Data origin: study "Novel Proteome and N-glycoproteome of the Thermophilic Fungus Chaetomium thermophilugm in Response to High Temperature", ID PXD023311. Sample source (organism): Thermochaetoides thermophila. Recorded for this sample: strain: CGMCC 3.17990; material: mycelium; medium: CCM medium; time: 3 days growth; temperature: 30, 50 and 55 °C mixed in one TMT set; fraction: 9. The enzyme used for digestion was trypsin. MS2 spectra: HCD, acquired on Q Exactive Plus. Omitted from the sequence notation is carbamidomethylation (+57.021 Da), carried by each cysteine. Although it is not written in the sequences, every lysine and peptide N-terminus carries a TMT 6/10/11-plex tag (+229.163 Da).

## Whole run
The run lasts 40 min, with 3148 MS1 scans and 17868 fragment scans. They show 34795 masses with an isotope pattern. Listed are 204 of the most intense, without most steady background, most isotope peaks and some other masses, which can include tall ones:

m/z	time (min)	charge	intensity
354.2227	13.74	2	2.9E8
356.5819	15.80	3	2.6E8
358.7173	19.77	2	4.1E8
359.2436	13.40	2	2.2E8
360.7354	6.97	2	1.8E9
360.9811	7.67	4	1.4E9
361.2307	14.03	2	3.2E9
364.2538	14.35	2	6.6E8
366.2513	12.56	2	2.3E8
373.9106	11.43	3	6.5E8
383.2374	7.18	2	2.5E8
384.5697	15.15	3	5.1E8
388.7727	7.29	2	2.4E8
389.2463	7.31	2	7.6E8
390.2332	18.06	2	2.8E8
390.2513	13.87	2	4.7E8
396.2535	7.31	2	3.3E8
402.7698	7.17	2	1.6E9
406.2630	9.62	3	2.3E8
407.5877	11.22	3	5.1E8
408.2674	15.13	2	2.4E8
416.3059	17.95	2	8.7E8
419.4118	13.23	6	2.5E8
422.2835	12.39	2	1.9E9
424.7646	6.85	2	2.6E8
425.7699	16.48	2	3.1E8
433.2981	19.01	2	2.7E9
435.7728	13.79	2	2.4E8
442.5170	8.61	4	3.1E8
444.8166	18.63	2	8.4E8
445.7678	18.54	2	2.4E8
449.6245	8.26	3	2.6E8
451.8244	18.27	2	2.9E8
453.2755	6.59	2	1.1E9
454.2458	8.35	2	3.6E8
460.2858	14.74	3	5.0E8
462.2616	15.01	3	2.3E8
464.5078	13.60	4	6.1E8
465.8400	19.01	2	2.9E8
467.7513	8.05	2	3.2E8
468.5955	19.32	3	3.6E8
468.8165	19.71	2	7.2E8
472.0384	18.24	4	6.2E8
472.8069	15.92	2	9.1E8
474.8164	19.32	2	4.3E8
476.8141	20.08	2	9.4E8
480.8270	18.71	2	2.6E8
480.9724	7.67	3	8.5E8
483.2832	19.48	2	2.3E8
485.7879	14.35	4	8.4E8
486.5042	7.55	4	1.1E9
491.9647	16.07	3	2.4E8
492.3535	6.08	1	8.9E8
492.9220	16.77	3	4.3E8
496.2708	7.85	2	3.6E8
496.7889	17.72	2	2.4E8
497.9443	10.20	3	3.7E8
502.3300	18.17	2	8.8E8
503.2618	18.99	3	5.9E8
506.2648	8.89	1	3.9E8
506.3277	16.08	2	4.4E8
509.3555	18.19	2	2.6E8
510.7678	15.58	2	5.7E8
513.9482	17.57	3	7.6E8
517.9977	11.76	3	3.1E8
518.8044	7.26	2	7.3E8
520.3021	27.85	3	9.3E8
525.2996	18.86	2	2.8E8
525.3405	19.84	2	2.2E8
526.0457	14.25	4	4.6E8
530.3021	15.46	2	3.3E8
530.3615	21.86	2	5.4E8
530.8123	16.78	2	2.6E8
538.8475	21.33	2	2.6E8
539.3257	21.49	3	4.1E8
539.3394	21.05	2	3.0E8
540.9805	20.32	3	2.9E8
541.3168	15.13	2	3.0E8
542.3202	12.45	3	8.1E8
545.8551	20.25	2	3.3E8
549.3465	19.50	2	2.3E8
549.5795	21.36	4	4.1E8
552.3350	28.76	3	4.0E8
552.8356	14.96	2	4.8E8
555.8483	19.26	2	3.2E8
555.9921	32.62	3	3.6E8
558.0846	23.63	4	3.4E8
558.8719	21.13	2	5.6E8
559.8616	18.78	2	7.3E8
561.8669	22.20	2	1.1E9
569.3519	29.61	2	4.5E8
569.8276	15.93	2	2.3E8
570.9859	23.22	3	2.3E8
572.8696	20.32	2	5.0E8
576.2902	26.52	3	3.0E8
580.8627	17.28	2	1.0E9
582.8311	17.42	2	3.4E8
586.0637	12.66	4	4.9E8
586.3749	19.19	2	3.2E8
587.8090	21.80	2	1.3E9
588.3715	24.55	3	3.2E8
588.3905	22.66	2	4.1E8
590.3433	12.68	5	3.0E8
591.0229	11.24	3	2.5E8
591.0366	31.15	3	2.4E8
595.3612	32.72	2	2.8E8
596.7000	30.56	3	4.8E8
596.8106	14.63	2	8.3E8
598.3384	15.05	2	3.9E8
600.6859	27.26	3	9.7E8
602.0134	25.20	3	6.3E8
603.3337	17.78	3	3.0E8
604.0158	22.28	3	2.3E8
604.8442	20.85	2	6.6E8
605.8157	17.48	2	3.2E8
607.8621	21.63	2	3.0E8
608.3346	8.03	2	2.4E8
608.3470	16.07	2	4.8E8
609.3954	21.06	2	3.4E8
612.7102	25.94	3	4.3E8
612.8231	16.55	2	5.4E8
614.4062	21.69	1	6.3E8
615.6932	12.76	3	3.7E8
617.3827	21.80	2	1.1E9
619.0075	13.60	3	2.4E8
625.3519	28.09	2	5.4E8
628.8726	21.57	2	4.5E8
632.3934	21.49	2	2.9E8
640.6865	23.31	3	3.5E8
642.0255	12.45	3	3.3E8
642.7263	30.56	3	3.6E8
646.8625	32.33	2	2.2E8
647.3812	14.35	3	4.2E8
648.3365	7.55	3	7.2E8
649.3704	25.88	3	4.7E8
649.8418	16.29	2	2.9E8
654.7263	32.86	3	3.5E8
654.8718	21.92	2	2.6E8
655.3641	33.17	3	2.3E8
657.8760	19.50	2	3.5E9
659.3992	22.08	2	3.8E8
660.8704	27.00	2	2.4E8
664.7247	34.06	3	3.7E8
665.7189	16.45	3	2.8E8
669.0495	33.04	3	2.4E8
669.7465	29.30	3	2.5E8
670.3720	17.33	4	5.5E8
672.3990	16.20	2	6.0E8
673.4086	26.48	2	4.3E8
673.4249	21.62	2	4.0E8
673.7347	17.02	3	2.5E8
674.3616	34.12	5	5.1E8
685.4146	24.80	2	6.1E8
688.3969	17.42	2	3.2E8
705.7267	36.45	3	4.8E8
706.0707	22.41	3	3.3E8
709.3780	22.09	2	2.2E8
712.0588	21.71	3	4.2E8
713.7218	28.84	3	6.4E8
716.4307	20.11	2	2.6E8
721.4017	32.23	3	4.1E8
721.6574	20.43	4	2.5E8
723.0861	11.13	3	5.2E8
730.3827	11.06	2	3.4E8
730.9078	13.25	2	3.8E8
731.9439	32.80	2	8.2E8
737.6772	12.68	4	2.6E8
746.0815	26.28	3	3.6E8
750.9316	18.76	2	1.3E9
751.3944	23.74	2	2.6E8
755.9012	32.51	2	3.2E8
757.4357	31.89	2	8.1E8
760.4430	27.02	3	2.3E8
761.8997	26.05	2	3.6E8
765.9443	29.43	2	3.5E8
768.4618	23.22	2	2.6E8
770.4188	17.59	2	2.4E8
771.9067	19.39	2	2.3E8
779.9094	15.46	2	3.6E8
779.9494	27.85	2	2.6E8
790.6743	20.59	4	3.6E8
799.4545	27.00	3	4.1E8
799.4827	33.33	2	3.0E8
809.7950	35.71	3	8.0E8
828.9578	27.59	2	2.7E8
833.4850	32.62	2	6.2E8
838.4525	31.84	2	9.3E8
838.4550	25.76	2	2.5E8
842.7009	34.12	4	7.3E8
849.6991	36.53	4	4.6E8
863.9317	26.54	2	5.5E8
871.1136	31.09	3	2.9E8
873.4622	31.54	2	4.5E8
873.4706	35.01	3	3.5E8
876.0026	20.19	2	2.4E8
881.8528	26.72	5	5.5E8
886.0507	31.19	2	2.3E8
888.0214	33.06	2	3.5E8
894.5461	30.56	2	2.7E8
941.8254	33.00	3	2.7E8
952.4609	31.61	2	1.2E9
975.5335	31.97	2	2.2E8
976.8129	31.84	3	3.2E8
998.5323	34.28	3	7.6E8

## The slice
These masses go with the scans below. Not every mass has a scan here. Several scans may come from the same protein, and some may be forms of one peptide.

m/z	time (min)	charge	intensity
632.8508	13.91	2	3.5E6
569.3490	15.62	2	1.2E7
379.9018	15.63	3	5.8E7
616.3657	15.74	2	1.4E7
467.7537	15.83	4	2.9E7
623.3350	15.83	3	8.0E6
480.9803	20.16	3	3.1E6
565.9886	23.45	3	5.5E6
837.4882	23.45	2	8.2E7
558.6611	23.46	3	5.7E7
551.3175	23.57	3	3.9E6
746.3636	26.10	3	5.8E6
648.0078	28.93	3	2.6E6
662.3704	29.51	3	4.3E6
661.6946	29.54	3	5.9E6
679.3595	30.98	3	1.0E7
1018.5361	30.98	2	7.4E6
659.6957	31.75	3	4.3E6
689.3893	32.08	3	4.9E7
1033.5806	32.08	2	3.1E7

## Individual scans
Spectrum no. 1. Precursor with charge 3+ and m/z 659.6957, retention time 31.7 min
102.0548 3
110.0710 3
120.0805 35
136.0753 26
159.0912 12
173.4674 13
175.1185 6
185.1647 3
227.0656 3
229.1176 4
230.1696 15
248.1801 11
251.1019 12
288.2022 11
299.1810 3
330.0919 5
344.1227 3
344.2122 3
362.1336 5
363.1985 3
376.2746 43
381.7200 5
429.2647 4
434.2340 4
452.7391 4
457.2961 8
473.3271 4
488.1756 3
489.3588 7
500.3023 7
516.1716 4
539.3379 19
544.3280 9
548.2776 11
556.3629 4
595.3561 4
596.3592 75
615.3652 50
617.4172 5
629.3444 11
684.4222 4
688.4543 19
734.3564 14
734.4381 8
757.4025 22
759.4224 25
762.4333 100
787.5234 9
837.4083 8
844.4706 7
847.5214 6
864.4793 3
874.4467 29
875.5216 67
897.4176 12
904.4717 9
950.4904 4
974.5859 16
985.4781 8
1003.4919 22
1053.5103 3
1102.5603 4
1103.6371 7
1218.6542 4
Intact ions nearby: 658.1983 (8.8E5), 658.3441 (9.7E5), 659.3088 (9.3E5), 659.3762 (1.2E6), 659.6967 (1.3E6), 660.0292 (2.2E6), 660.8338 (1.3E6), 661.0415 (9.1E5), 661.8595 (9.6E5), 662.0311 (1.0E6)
Top hit: NLSAFLVEN(deam)YGYK - almost certain
Fragment assignments: 762.4333 b(5), 596.3592 y(3), 875.5216 b(6), 615.3652 b(4), 376.2746 y(1), 120.0805 F immonium, 874.4467 y(5), 136.0753 Y immonium, 759.4224 y(4), 1003.4919 y(6), 539.3379 y(2), 974.5859 b(7), 230.1696 intact tag, 544.3280 b(3), 457.2961 b(2), 734.4381 a(5), 985.4781 y(6)-H2O, 1103.6371 b(8), 847.5214 a(6), 229.1176 int. VE, 1218.6542 b(9), 1102.5603 y(7), 344.2122 b(1), 102.0548 E immonium

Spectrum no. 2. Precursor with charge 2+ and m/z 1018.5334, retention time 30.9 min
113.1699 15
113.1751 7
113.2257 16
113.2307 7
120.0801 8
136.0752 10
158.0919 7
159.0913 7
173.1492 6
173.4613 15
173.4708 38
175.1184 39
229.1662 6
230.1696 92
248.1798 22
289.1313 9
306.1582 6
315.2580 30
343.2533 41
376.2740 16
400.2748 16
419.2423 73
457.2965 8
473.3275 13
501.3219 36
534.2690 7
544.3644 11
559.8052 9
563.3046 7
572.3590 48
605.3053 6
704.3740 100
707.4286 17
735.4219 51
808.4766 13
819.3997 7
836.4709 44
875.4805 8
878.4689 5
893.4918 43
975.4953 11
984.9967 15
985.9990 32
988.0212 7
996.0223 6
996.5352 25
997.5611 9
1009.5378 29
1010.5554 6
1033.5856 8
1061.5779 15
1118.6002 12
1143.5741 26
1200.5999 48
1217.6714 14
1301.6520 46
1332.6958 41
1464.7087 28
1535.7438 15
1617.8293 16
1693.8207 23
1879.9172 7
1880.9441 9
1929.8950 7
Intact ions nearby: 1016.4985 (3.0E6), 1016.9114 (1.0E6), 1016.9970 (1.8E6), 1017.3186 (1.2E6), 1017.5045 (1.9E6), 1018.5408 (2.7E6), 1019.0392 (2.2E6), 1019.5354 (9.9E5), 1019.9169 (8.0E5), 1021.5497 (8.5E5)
Top hit: IGTAYTGPAGVDVADLMR - almost certain
Fragment assignments: 704.3740 y(6), 230.1696 intact tag, 419.2423 y(3), 735.4219 b(5), 1200.5999 y(12), 572.3590 b(4), 1301.6520 y(13), 836.4709 b(6), 893.4918 b(7), 1332.6958 b(12), 343.2533 b(1), 175.1184 y(1), 501.3219 b(3), 315.2580 a(1), 1009.5378 prec-H2O 2+, 1464.7087 y(14), 1143.5741 y(11), 1693.8207 y(17), 707.4286 a(5), 1617.8293 b(15), 400.2748 b(2), 1535.7438 y(15), 1061.5779 b(9), 1217.6714 b(11), 808.4766 a(6), 473.3275 a(3), 1118.6002 b(10), 544.3644 a(4), 975.4953 y(9), 136.0752 Y immonium, 289.1313 y(2)-NH3, 1033.5856 a(9), 875.4805 b(7)-H2O, 819.3997 y(7), 534.2690 y(4), 158.0919 y(1)-NH3, 306.1582 y(2), 605.3053 y(5)

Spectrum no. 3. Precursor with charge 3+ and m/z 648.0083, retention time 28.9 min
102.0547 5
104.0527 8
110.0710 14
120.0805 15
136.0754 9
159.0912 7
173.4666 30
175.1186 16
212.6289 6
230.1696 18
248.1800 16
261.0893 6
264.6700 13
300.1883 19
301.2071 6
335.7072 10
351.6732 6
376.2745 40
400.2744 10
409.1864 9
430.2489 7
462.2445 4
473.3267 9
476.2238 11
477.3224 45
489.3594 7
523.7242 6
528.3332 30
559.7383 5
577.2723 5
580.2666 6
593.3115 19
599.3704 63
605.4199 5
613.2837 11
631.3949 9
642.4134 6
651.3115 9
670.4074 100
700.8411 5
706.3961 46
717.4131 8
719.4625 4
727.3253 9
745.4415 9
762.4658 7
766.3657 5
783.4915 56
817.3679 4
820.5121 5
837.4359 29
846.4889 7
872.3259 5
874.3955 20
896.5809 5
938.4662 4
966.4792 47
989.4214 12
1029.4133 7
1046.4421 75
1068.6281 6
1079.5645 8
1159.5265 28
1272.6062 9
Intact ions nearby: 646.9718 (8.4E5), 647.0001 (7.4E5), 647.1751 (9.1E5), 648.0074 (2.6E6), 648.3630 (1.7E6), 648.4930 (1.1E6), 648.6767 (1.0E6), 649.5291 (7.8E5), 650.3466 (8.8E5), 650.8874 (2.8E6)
Top hit: AVQAALIGDFNHWDR - almost certain
Fragment assignments: 670.4074 b(5), 1046.4421 y(8), 599.3704 b(4), 783.4915 b(6), 528.3332 b(3), 1159.5265 y(9), 874.3955 y(6), 230.1696 intact tag, 175.1186 y(1), 120.0805 F immonium, 110.0710 H immonium, 989.4214 y(7), 476.2238 y(3), 613.2837 y(4), 400.2744 b(2), 727.3253 y(5), 1272.6062 y(10), 159.0912 W immonium, 1029.4133 y(8)-NH3, 301.2071 b(1), 580.2666 y(9) 2+, 1068.6281 b(9), 523.7242 y(8) 2+, 642.4134 a(5), 896.5809 b(7)

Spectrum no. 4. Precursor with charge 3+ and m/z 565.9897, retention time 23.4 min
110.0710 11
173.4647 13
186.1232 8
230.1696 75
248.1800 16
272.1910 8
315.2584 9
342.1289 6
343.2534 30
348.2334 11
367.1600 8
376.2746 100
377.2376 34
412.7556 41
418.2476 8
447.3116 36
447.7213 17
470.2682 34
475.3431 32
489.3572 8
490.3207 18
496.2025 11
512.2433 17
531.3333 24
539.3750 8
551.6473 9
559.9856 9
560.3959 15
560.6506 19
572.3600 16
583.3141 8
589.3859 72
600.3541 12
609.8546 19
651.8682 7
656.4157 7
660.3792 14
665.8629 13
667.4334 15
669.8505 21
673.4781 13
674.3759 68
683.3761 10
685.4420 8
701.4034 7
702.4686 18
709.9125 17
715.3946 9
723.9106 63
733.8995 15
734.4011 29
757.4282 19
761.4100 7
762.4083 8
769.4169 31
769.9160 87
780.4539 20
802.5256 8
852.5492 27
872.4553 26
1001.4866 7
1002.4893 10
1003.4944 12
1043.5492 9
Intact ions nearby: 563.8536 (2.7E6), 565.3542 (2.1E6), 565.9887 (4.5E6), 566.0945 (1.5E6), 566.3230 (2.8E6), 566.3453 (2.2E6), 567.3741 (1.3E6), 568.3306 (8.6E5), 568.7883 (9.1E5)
Top hit: TSLPEDELIAK, carrying a sodium ion in place of a proton (+21.982 Da) at an undetermined site - highly likely
Fragment assignments: 376.2746 y(1), 230.1696 intact tag, 412.7556 y(5) 2+, 447.3116 y(2), 470.2682 y(6) 2+, 872.4553 b(6), 531.3333 b(3), 757.4282 b(5), 560.3959 y(3), 673.4781 y(4), 683.3761 y(10) 2+, 559.9856 prec-H2O 3+, 272.1910 y(3)-NH3 2+, 583.3141 y(8) 2+, 418.2476 b(2), 342.1289 int. PED

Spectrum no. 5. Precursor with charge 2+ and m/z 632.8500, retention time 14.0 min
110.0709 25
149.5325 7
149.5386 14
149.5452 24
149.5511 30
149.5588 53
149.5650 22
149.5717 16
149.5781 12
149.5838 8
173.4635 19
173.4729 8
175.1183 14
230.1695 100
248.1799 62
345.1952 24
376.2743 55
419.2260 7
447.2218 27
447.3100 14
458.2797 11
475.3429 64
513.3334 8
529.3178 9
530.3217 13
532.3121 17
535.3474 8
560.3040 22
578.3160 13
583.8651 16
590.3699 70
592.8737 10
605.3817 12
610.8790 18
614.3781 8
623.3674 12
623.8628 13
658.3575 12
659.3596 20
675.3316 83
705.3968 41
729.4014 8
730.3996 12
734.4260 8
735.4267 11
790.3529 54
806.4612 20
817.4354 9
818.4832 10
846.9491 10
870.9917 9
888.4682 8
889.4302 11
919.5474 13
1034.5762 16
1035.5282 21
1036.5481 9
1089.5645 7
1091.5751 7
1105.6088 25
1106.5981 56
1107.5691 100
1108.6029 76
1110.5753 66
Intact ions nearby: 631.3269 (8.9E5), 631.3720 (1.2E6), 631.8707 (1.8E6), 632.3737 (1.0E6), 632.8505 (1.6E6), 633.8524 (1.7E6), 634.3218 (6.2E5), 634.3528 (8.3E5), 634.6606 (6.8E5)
Top hit: GCIN(deam)DVK - almost certain
Fragment assignments: 230.1695 intact tag, 675.3316 b(4), 590.3699 y(3), 475.3429 y(2), 376.2743 y(1), 790.3529 b(5), 705.3968 y(4), 447.2218 b(2), 560.3040 b(3), 532.3121 a(3), 889.4302 b(6), 818.4832 y(5), 419.2260 a(2)

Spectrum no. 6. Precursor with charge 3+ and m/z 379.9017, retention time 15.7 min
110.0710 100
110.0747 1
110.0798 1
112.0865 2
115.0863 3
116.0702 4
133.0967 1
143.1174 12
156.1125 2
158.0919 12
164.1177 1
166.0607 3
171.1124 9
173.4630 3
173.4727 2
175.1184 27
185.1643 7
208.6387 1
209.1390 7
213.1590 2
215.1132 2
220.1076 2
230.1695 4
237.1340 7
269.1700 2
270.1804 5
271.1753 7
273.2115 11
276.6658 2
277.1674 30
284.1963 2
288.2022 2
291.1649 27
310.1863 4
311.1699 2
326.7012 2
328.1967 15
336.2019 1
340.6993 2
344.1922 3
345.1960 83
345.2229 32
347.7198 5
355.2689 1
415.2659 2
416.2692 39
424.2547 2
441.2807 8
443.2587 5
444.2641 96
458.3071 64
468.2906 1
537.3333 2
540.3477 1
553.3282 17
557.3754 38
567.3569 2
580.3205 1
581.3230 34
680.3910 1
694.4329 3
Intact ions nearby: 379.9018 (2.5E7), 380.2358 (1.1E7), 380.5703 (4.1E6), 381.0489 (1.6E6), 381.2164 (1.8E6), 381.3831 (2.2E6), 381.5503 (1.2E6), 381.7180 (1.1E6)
Top hit: DVHVIGIR - almost certain
Fragment assignments: 110.0710 H immonium, 444.2641 b(2), 345.1960 b(1), 458.3071 y(4), 416.2692 a(2), 557.3754 y(5), 581.3230 b(3), 345.2229 y(3), 175.1184 y(1), 291.1649 b(3) 2+, 553.3282 a(3), 328.1967 y(3)-NH3, 143.1174 int. IG-CO, 158.0919 y(1)-NH3, 171.1124 int. IG, 441.2807 y(4)-NH3, 237.1340 int. VH, 271.1753 y(2)-NH3, 185.1643 int. VI-CO, 209.1390 int. VH-CO, 270.1804 int. VIG, 347.7198 y(6) 2+, 230.1695 intact tag, 694.4329 y(6), 288.2022 y(2), 112.0865 R-NH3 immonium, 340.6993 b(4) 2+, 213.1590 int. VI, 284.1963 int. IGI, 336.2019 int. VHV, 540.3477 y(5)-NH3, 680.3910 b(4)

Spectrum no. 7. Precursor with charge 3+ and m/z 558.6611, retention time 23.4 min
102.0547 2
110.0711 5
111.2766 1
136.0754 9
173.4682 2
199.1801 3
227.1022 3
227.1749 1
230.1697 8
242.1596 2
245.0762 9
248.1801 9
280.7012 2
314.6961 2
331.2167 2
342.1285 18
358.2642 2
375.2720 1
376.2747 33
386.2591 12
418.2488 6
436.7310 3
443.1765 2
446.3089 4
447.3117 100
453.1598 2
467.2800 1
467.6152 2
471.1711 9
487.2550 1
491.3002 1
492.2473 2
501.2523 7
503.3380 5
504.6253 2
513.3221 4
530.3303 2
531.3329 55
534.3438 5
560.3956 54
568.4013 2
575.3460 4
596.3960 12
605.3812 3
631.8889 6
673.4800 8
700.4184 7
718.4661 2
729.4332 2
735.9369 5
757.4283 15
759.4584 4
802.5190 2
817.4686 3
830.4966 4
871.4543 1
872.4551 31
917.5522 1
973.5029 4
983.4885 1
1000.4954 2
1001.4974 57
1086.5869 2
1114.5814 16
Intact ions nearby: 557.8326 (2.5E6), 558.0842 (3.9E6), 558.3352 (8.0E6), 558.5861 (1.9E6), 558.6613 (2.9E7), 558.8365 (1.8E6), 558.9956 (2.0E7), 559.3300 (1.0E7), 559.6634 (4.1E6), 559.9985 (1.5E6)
Against scan 4, the neutral mass is about 21.99 Da lighter. The peaks in common include that scan's b(2), b(3), b(5), b(6), y(1), y(2), y(3) and y(4).
Top hit: TSLPEDELIAK - almost certain
Fragment assignments: 447.3117 y(2), 1001.4974 b(7), 531.3329 b(3), 560.3956 y(3), 376.2747 y(1), 872.4551 b(6), 342.1285 int. PED, 1114.5814 b(8), 757.4283 b(5), 245.0762 int. ED, 471.1711 int. PEDE, 673.4800 y(4), 230.1697 intact tag, 418.2488 b(2), 503.3380 a(3), 973.5029 a(7), 513.3221 b(3)-H2O, 227.1022 int. PE, 199.1801 int. LI-CO, 1086.5869 a(8), 729.4332 a(5), 102.0547 E immonium, 280.7012 y(3) 2+, 331.2167 b(1), 802.5190 y(5), 358.2642 y(1)-H2O, 917.5522 y(6), 983.4885 b(7)-H2O, 227.1749 int. LI

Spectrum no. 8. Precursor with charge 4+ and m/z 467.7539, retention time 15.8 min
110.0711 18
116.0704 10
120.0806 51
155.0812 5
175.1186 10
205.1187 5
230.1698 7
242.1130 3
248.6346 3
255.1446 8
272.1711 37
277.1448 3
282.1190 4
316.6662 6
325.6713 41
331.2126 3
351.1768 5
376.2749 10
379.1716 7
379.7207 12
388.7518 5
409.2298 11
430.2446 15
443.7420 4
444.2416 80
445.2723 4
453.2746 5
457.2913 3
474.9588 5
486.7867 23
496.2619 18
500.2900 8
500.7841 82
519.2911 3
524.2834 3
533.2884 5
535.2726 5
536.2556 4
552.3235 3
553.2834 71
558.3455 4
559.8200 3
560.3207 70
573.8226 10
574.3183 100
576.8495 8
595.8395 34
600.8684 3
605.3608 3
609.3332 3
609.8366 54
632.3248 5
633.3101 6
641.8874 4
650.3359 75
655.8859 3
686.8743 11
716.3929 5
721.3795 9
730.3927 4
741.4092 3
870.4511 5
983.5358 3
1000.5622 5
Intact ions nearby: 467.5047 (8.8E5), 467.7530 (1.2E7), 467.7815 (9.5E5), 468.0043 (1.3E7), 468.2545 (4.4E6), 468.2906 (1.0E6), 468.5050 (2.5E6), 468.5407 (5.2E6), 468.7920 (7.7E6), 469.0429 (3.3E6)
Top hit: SGLRDELFAPGSHPR - almost certain
Fragment assignments: 574.3183 b(8) 2+, 500.7841 b(7) 2+, 444.2416 b(6) 2+, 650.3359 y(6), 553.2834 y(5), 609.8366 b(9) 2+, 120.0806 F immonium, 325.6713 y(6) 2+, 272.1711 y(2), 110.0711 H immonium, 496.2619 y(4), 379.7207 b(5) 2+, 409.2298 y(3), 686.8743 b(11) 2+, 175.1186 y(1), 721.3795 y(7), 255.1446 y(2)-NH3, 379.1716 int. PGSH, 230.1698 intact tag, 633.3101 y(6)-NH3, 316.6662 y(6)-H2O 2+, 870.4511 b(6)-NH3, 155.0812 int. PG, 205.1187 y(3) 2+, 632.3248 y(6)-H2O, 1000.5622 b(7), 535.2726 y(5)-H2O, 730.3927 b(12) 2+, 536.2556 y(5)-NH3, 282.1190 int. GSH, 741.4092 b(5)-NH3, 277.1448 y(5) 2+, 983.5358 b(7)-NH3, 242.1130 int. PGS, 248.6346 y(4) 2+

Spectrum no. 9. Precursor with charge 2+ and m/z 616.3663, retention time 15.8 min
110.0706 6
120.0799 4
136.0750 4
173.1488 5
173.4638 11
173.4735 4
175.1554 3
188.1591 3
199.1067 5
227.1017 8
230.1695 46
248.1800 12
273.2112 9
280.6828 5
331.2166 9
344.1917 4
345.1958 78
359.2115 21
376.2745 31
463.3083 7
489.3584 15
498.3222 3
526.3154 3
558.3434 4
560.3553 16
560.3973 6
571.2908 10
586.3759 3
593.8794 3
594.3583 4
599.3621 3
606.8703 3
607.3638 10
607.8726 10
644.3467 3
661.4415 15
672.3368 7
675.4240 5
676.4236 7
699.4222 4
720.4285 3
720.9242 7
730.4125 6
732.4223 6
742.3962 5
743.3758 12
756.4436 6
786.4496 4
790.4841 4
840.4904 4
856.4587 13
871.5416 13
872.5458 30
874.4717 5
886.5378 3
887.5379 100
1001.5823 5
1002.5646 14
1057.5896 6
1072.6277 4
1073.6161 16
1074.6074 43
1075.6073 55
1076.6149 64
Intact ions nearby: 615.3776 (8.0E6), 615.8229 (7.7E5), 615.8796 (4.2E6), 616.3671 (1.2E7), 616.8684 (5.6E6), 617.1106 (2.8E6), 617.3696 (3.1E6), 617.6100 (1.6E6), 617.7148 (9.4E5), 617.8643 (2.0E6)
Top hit: DPETALK - almost certain
Fragment assignments: 887.5379 y(6), 345.1958 b(1), 230.1695 intact tag, 376.2745 y(1), 661.4415 y(4), 489.3584 y(2), 856.4587 b(6), 743.3758 b(5), 607.3638 prec-H2O 2+, 571.2908 b(3), 672.3368 b(4), 560.3973 y(3), 790.4841 y(5), 644.3467 a(4)

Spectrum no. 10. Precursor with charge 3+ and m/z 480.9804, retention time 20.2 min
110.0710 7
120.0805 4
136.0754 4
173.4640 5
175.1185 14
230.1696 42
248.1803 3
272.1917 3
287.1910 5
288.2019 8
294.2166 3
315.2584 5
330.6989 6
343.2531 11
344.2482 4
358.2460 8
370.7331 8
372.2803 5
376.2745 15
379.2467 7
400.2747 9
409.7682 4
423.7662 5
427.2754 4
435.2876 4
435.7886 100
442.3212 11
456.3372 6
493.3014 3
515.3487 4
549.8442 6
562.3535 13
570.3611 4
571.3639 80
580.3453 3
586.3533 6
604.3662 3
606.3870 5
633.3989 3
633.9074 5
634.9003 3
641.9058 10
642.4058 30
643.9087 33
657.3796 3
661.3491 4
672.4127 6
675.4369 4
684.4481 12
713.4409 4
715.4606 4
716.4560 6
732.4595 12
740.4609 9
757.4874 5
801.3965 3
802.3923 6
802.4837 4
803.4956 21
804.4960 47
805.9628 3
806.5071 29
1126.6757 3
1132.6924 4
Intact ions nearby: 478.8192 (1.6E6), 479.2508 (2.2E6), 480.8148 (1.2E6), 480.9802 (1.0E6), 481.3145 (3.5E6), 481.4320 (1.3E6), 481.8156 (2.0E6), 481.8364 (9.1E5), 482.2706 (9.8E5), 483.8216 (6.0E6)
Top hit: LIDLPQKR - almost certain
Fragment assignments: 435.7886 y(5) 2+, 571.3639 b(3), 230.1696 intact tag, 175.1185 y(1), 684.4481 b(4), 343.2531 b(1), 740.4609 y(4)-NH3, 370.7331 y(4)-NH3 2+, 379.2467 y(4) 2+, 549.8442 y(7) 2+, 456.3372 b(2), 315.2584 a(1), 633.9074 b(7) 2+, 757.4874 y(4), 515.3487 y(2)-NH3, 427.2754 y(5)-NH3 2+, 493.3014 y(6) 2+

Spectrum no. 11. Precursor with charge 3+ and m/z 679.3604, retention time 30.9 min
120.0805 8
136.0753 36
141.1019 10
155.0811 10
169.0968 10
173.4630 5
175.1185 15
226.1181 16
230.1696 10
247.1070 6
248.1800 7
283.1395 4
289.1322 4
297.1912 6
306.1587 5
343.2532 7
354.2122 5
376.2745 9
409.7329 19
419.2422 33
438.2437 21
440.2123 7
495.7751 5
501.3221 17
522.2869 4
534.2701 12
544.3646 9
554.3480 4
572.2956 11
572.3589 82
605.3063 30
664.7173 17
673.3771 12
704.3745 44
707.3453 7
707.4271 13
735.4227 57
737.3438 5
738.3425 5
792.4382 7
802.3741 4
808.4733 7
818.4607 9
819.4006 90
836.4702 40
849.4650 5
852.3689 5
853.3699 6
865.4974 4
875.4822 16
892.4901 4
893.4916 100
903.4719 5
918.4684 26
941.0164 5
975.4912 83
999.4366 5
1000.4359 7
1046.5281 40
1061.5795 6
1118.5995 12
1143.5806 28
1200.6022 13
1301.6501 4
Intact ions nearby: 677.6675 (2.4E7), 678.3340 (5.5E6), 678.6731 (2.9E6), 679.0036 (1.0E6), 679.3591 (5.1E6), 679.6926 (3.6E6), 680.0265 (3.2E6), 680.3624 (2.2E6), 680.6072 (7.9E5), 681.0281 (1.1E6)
The same neutral mass as scan 2, at another charge and at about the same time. Recurring here: scan 2's y(4), y(5), y(6), y(7), y(9), y(11), y(12) and y(13).
Top hit: IGTAYTGPAGVDVADLMR - almost certain
Fragment assignments: 893.4916 b(7), 819.4006 y(7), 975.4912 y(9), 572.3589 b(4), 735.4227 b(5), 704.3745 y(6), 836.4702 b(6), 1046.5281 y(10), 136.0753 Y immonium, 419.2422 y(3), 605.3063 y(5), 1143.5806 y(11), 918.4684 y(8), 501.3221 b(3), 226.1181 int. GPA, 875.4822 b(7)-H2O, 175.1185 y(1), 707.4271 a(5), 1200.6022 y(12), 1118.5995 b(10), 534.2701 y(4), 572.2956 y(11) 2+, 230.1696 intact tag, 155.0811 int. GP, 169.0968 int. PA, 141.1019 int. PA-CO, 818.4607 b(6)-H2O, 544.3646 a(4), 808.4733 a(6), 343.2532 b(1), 440.2123 int. PAGVD, 1061.5795 b(9), 306.1587 y(2), 1301.6501 y(13), 865.4974 a(7), 554.3480 b(4)-H2O, 289.1322 y(2)-NH3, 802.3741 y(7)-NH3, 283.1395 int. GPAG

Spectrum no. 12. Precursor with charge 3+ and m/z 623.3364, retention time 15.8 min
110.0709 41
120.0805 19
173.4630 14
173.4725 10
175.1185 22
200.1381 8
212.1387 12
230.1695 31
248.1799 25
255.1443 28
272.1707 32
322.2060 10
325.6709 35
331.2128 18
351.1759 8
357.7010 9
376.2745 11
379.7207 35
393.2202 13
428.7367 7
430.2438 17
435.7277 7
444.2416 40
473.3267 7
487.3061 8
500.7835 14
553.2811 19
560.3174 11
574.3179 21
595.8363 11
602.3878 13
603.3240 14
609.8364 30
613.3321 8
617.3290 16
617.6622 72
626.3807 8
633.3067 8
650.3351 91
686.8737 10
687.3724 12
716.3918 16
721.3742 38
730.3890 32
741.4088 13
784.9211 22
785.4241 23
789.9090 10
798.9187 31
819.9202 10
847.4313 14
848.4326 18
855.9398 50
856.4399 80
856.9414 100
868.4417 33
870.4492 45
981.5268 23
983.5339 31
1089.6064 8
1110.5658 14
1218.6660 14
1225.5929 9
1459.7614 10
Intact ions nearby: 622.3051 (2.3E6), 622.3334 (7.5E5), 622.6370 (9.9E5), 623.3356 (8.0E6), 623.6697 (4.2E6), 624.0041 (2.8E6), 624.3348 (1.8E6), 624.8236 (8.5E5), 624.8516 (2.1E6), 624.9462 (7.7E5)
The same neutral mass as scan 8, at another charge and at about the same time. Shared peaks include scan 8's b(11) 2+, b(12) 2+, y(1), y(2), y(5), y(6), y(6) 2+ and y(7).
Top hit: SGLRDELFAPGSHPR - almost certain
Fragment assignments: 650.3351 y(6), 617.6622 prec-NH3 3+, 870.4492 b(6)-NH3, 110.0709 H immonium, 444.2416 b(6) 2+, 721.3742 y(7), 325.6709 y(6) 2+, 379.7207 b(5) 2+, 868.4417 y(8), 730.3890 b(12) 2+, 272.1707 y(2), 798.9187 b(13) 2+, 983.5339 b(7)-NH3, 230.1695 intact tag, 609.8364 b(9) 2+, 255.1443 y(2)-NH3, 981.5268 y(9), 175.1185 y(1), 574.3179 b(8) 2+, 553.2811 y(5), 120.0805 F immonium, 617.3290 prec-H2O 3+, 1110.5658 y(10), 500.7835 b(7) 2+, 1218.6660 b(9), 741.4088 b(5)-NH3, 687.3724 b(11) 2+ M+1, 686.8737 b(11) 2+, 789.9090 b(13)-H2O 2+, 1459.7614 b(12), 322.2060 b(4) 2+, 1225.5929 y(11), 633.3067 y(6)-NH3, 487.3061 b(3), 626.3807 b(4)-NH3, 435.7277 b(6)-NH3 2+

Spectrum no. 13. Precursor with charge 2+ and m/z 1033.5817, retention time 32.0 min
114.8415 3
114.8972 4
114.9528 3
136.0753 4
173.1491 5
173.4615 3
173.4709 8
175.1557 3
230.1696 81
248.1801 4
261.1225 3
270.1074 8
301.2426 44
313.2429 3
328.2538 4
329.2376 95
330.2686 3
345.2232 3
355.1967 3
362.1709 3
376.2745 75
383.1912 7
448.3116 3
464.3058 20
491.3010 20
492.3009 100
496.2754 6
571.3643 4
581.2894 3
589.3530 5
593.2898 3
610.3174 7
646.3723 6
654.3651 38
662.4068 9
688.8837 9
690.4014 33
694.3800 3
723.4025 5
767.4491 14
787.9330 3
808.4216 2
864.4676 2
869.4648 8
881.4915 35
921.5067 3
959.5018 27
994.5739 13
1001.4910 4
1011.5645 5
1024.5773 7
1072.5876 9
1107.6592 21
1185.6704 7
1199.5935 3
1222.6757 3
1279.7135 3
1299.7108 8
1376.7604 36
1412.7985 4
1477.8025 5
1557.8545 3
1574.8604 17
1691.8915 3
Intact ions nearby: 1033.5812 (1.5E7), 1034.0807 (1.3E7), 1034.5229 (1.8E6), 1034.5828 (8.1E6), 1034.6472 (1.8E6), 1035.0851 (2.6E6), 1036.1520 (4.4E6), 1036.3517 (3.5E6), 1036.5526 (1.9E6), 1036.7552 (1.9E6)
Top hit: VYPTPGDLINIYDK - almost certain
Fragment assignments: 492.3009 b(2), 329.2376 b(1), 230.1696 intact tag, 376.2745 y(1), 301.2426 a(1), 654.3651 y(3), 1376.7604 y(10), 881.4915 y(5), 690.4014 b(4), 959.5018 b(7), 1107.6592 y(7), 464.3058 a(2), 491.3010 y(2), 1574.8604 y(12), 767.4491 y(4), 994.5739 y(6), 1072.5876 b(8), 662.4068 a(4), 688.8837 y(10) 2+, 1299.7108 b(10), 869.4648 y(13) 2+, 270.1074 int. PGD, 383.1912 int. PGDL, 1185.6704 b(9), 1024.5773 prec-H2O 2+, 610.3174 int. PGDLIN, 496.2754 int. PGDLI, 589.3530 b(3), 1477.8025 y(11), 136.0753 Y immonium, 1412.7985 b(11), 1279.7135 y(9), 787.9330 y(12) 2+, 581.2894 int. PTPGDL, 1222.6757 y(8), 1557.8545 b(12)-H2O, 261.1225 int. YP, 362.1709 int. YPT, 864.4676 y(5)-NH3

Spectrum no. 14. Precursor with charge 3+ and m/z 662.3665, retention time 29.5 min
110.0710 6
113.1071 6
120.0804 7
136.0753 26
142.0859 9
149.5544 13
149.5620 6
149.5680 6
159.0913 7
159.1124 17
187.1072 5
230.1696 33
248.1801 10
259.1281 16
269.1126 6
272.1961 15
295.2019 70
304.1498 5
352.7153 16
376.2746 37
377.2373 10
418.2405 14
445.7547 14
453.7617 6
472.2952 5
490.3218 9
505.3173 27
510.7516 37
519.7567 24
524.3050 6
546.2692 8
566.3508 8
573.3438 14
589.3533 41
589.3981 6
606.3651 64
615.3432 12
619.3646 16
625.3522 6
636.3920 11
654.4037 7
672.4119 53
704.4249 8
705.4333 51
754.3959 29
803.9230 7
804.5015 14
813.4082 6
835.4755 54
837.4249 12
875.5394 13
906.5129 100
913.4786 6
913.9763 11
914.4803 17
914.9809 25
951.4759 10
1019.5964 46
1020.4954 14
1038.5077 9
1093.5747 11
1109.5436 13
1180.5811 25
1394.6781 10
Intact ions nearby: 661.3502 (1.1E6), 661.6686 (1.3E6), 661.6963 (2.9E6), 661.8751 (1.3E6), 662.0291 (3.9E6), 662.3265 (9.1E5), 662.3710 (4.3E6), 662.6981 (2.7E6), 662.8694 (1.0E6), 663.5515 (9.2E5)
Top hit: FFTEPIEWN(deam)GRK picked at isotope +2 - highly likely
Fragment assignments: 295.2019 y(3) 2+, 705.4333 y(4) M+1, 376.2746 y(1), 230.1696 intact tag, 754.3959 b(4), 352.7153 y(4) 2+, 445.7547 y(5) 2+, 615.3432 y(8) 2+, 1093.5747 b(7), 377.2373 b(1), 1394.6781 b(9), 704.4249 y(4), 159.0913 W immonium, 803.9230 y(11) 2+, 120.0804 F immonium, 625.3522 b(3), 524.3050 b(2), 589.3981 y(3)

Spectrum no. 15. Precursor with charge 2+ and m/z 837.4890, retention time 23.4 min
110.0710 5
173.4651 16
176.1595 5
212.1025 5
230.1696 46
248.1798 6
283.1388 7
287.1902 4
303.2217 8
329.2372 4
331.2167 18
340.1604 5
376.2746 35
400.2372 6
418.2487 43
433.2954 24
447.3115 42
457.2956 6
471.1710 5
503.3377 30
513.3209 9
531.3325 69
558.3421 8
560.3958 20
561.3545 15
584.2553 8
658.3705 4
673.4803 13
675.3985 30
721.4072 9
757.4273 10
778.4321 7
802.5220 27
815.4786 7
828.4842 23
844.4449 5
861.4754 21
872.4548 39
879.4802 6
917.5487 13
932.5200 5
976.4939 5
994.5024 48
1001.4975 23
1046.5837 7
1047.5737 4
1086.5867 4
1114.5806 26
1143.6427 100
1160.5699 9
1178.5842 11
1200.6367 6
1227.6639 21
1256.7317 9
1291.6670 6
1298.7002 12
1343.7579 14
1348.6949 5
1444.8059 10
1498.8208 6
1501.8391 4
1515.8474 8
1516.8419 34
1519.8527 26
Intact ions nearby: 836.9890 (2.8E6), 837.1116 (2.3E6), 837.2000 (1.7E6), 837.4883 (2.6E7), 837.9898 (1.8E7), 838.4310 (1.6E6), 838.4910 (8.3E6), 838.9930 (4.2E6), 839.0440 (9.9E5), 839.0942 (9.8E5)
Same neutral mass as scan 7, at another charge and at about the same time. Shared peaks include scan 7's b(7), b(8), y(1), y(2), y(3), y(4), y(5) and y(6).
Top hit: TSLPEDELIAK - almost certain
Fragment assignments: 1143.6427 y(8), 531.3325 b(3), 230.1696 intact tag, 418.2487 b(2), 447.3115 y(2), 872.4548 b(6), 376.2746 y(1), 503.3377 a(3), 802.5220 y(5), 1114.5806 b(8), 828.4842 prec-H2O 2+, 1001.4975 b(7), 1227.6639 b(9), 560.3958 y(3), 331.2167 b(1), 1343.7579 y(10), 917.5487 y(6), 673.4803 y(4), 1298.7002 b(10), 757.4273 b(5), 513.3209 b(3)-H2O, 1256.7317 y(9), 303.2217 a(1), 584.2553 int. PEDEL, 1046.5837 y(7), 400.2372 b(2)-H2O, 471.1710 int. PEDE, 1086.5867 a(8)

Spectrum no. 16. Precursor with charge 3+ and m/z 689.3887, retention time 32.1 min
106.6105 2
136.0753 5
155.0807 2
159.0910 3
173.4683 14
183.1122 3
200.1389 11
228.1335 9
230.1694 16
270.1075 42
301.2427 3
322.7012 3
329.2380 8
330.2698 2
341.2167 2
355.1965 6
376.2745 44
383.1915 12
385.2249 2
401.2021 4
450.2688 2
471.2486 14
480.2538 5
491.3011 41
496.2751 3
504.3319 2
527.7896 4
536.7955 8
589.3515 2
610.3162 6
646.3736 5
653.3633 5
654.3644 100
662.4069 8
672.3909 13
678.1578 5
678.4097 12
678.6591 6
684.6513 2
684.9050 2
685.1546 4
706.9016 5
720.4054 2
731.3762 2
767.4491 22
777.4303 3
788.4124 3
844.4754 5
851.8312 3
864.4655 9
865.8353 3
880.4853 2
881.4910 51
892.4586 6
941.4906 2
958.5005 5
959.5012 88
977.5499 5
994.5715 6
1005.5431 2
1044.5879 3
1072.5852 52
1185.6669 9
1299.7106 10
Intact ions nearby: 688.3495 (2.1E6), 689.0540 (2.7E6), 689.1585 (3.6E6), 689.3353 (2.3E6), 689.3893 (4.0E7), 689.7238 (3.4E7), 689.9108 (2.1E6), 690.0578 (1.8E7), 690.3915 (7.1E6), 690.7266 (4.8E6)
The same neutral mass as scan 13, in a different charge state and at about the same time. Recurring here: scan 13's b(9), b(10), y(1), y(2), y(3), y(4), y(5) and y(6).
Top hit: VYPTPGDLINIYDK - almost certain
Fragment assignments: 654.3644 y(3), 959.5012 b(7), 1072.5852 b(8), 881.4910 y(5), 376.2745 y(1), 270.1075 int. PGD, 491.3011 y(2), 767.4491 y(4), 230.1694 intact tag, 672.3909 b(4)-H2O, 383.1915 int. PGDL, 200.1389 int. IN-CO, 1299.7106 b(10), 864.4655 y(5)-NH3, 228.1335 int. IN, 1185.6669 b(9), 329.2380 b(1), 994.5715 y(6), 610.3162 int. PGDLIN, 844.4754 b(6), 977.5499 y(6)-NH3, 136.0753 Y immonium, 496.2751 int. PGDLI, 1044.5879 a(8), 301.2427 a(1), 341.2167 int. LIN, 589.3515 b(3), 941.4906 b(7)-H2O, 155.0807 int. PG

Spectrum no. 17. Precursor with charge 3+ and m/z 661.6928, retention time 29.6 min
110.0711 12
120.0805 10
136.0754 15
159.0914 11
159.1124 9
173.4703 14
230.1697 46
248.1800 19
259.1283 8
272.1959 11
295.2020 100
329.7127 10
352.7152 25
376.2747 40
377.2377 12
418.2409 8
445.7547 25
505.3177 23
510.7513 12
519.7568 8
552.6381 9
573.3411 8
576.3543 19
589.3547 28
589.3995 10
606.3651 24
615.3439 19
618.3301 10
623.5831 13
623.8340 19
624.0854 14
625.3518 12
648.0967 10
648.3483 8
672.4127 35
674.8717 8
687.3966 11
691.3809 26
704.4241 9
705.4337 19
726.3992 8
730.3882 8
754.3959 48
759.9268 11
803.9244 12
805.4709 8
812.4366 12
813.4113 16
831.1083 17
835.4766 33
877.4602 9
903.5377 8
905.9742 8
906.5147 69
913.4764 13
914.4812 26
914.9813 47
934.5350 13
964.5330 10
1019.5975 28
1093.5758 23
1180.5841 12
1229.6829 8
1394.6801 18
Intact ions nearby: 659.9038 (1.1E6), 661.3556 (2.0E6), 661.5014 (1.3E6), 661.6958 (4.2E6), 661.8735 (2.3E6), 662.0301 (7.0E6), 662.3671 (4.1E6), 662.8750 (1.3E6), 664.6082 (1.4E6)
Top hit: FFTEPIEWN(deam)GRK - almost certain
Fragment assignments: 295.2020 y(3) 2+, 754.3959 b(4), 230.1697 intact tag, 376.2747 y(1), 352.7152 y(4) 2+, 445.7547 y(5) 2+, 1093.5758 b(7), 615.3439 y(8) 2+, 1394.6801 b(9), 625.3518 b(3), 803.9244 y(11) 2+, 377.2377 b(1), 687.3966 y(4)-NH3, 159.0914 W immonium, 964.5330 b(6), 120.0805 F immonium, 589.3995 y(3), 704.4241 y(4), 726.3992 a(4), 730.3882 y(10) 2+, 1229.6829 y(8)

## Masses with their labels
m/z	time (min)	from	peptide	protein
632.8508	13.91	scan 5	GCIN(deam)DVK	Peptidase C14 caspase domain-containing protein (G0SI51)
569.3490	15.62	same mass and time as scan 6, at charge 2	DVHVIGIR	2-oxoglutarate reductase (G0S7G7)
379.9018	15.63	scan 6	DVHVIGIR	2-oxoglutarate reductase (G0S7G7)
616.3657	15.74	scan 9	DPETALK	Putative cytochrome c oxidase assembly protein (G0SAP7)
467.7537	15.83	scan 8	SGLRDELFAPGSHPR	Putative cytochrome c oxidase assembly protein (G0SAP7)
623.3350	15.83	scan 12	SGLRDELFAPGSHPR	Putative cytochrome c oxidase assembly protein (G0SAP7)
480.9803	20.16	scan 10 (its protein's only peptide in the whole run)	LIDLPQKR	Acyltransferase MbtK/IucB-like conserved domain-containing protein (G0SAS9) (rests on one peptide)
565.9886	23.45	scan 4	TSLPEDELIAK with a sodium ion in place of a proton (+21.982 Da); the site is not settled	2-oxoglutarate reductase (G0S7G7)
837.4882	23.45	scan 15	TSLPEDELIAK	2-oxoglutarate reductase (G0S7G7)
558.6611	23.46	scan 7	TSLPEDELIAK	2-oxoglutarate reductase (G0S7G7)
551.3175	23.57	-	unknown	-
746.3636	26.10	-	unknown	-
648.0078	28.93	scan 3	AVQAALIGDFNHWDR	1,4-alpha-glucan-branching enzyme (G0RYC8)
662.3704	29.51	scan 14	FFTEPIEWN(deam)GRK picked at isotope +2	1,4-alpha-glucan-branching enzyme (G0RYC8)
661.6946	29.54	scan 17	FFTEPIEWN(deam)GRK	1,4-alpha-glucan-branching enzyme (G0RYC8)
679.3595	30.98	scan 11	IGTAYTGPAGVDVADLMR	Mitochondrial import receptor subunit TOM20 (G0S6E4)
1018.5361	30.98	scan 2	IGTAYTGPAGVDVADLMR	Mitochondrial import receptor subunit TOM20 (G0S6E4)
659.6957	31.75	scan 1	NLSAFLVEN(deam)YGYK	Peptidase C14 caspase domain-containing protein (G0SI51)
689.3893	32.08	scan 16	VYPTPGDLINIYDK	Mitochondrial import receptor subunit TOM20 (G0S6E4)
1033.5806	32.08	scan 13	VYPTPGDLINIYDK	Mitochondrial import receptor subunit TOM20 (G0S6E4)

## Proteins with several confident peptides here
- Scans 1 and 5: 2 peptides of Peptidase C14 caspase domain-containing protein (CTHT_0074520, G0SI51, Chaetomium thermophilum). These scans cover residues 135-154 of its 412 residues.
- Scans 2, 11, 13 and 16: 2 peptides of Mitochondrial import receptor subunit TOM20 (CTHT_0034620, G0S6E4, Chaetomium thermophilum). These scans cover residues 122-135 and 157-174 of its 185 residues.
- Scans 3, 14 and 17: 2 peptides of 1,4-alpha-glucan-branching enzyme (CTHT_0006230, G0RYC8, Chaetomium thermophilum). These scans cover residues 81-95 and 679-690 of its 716 residues.
- Scans 4, 6, 7 and 15: 2 peptides of 2-oxoglutarate reductase (CTHT_0028080, G0S7G7, Chaetomium thermophilum). These scans cover residues 94-104 and 107-114 of its 475 residues.
- Scans 8, 9 and 12: 2 peptides of Putative cytochrome c oxidase assembly protein (CTHT_0043040, G0SAP7, Chaetomium thermophilum). These scans cover residues 233-247 and 283-289 of its 499 residues.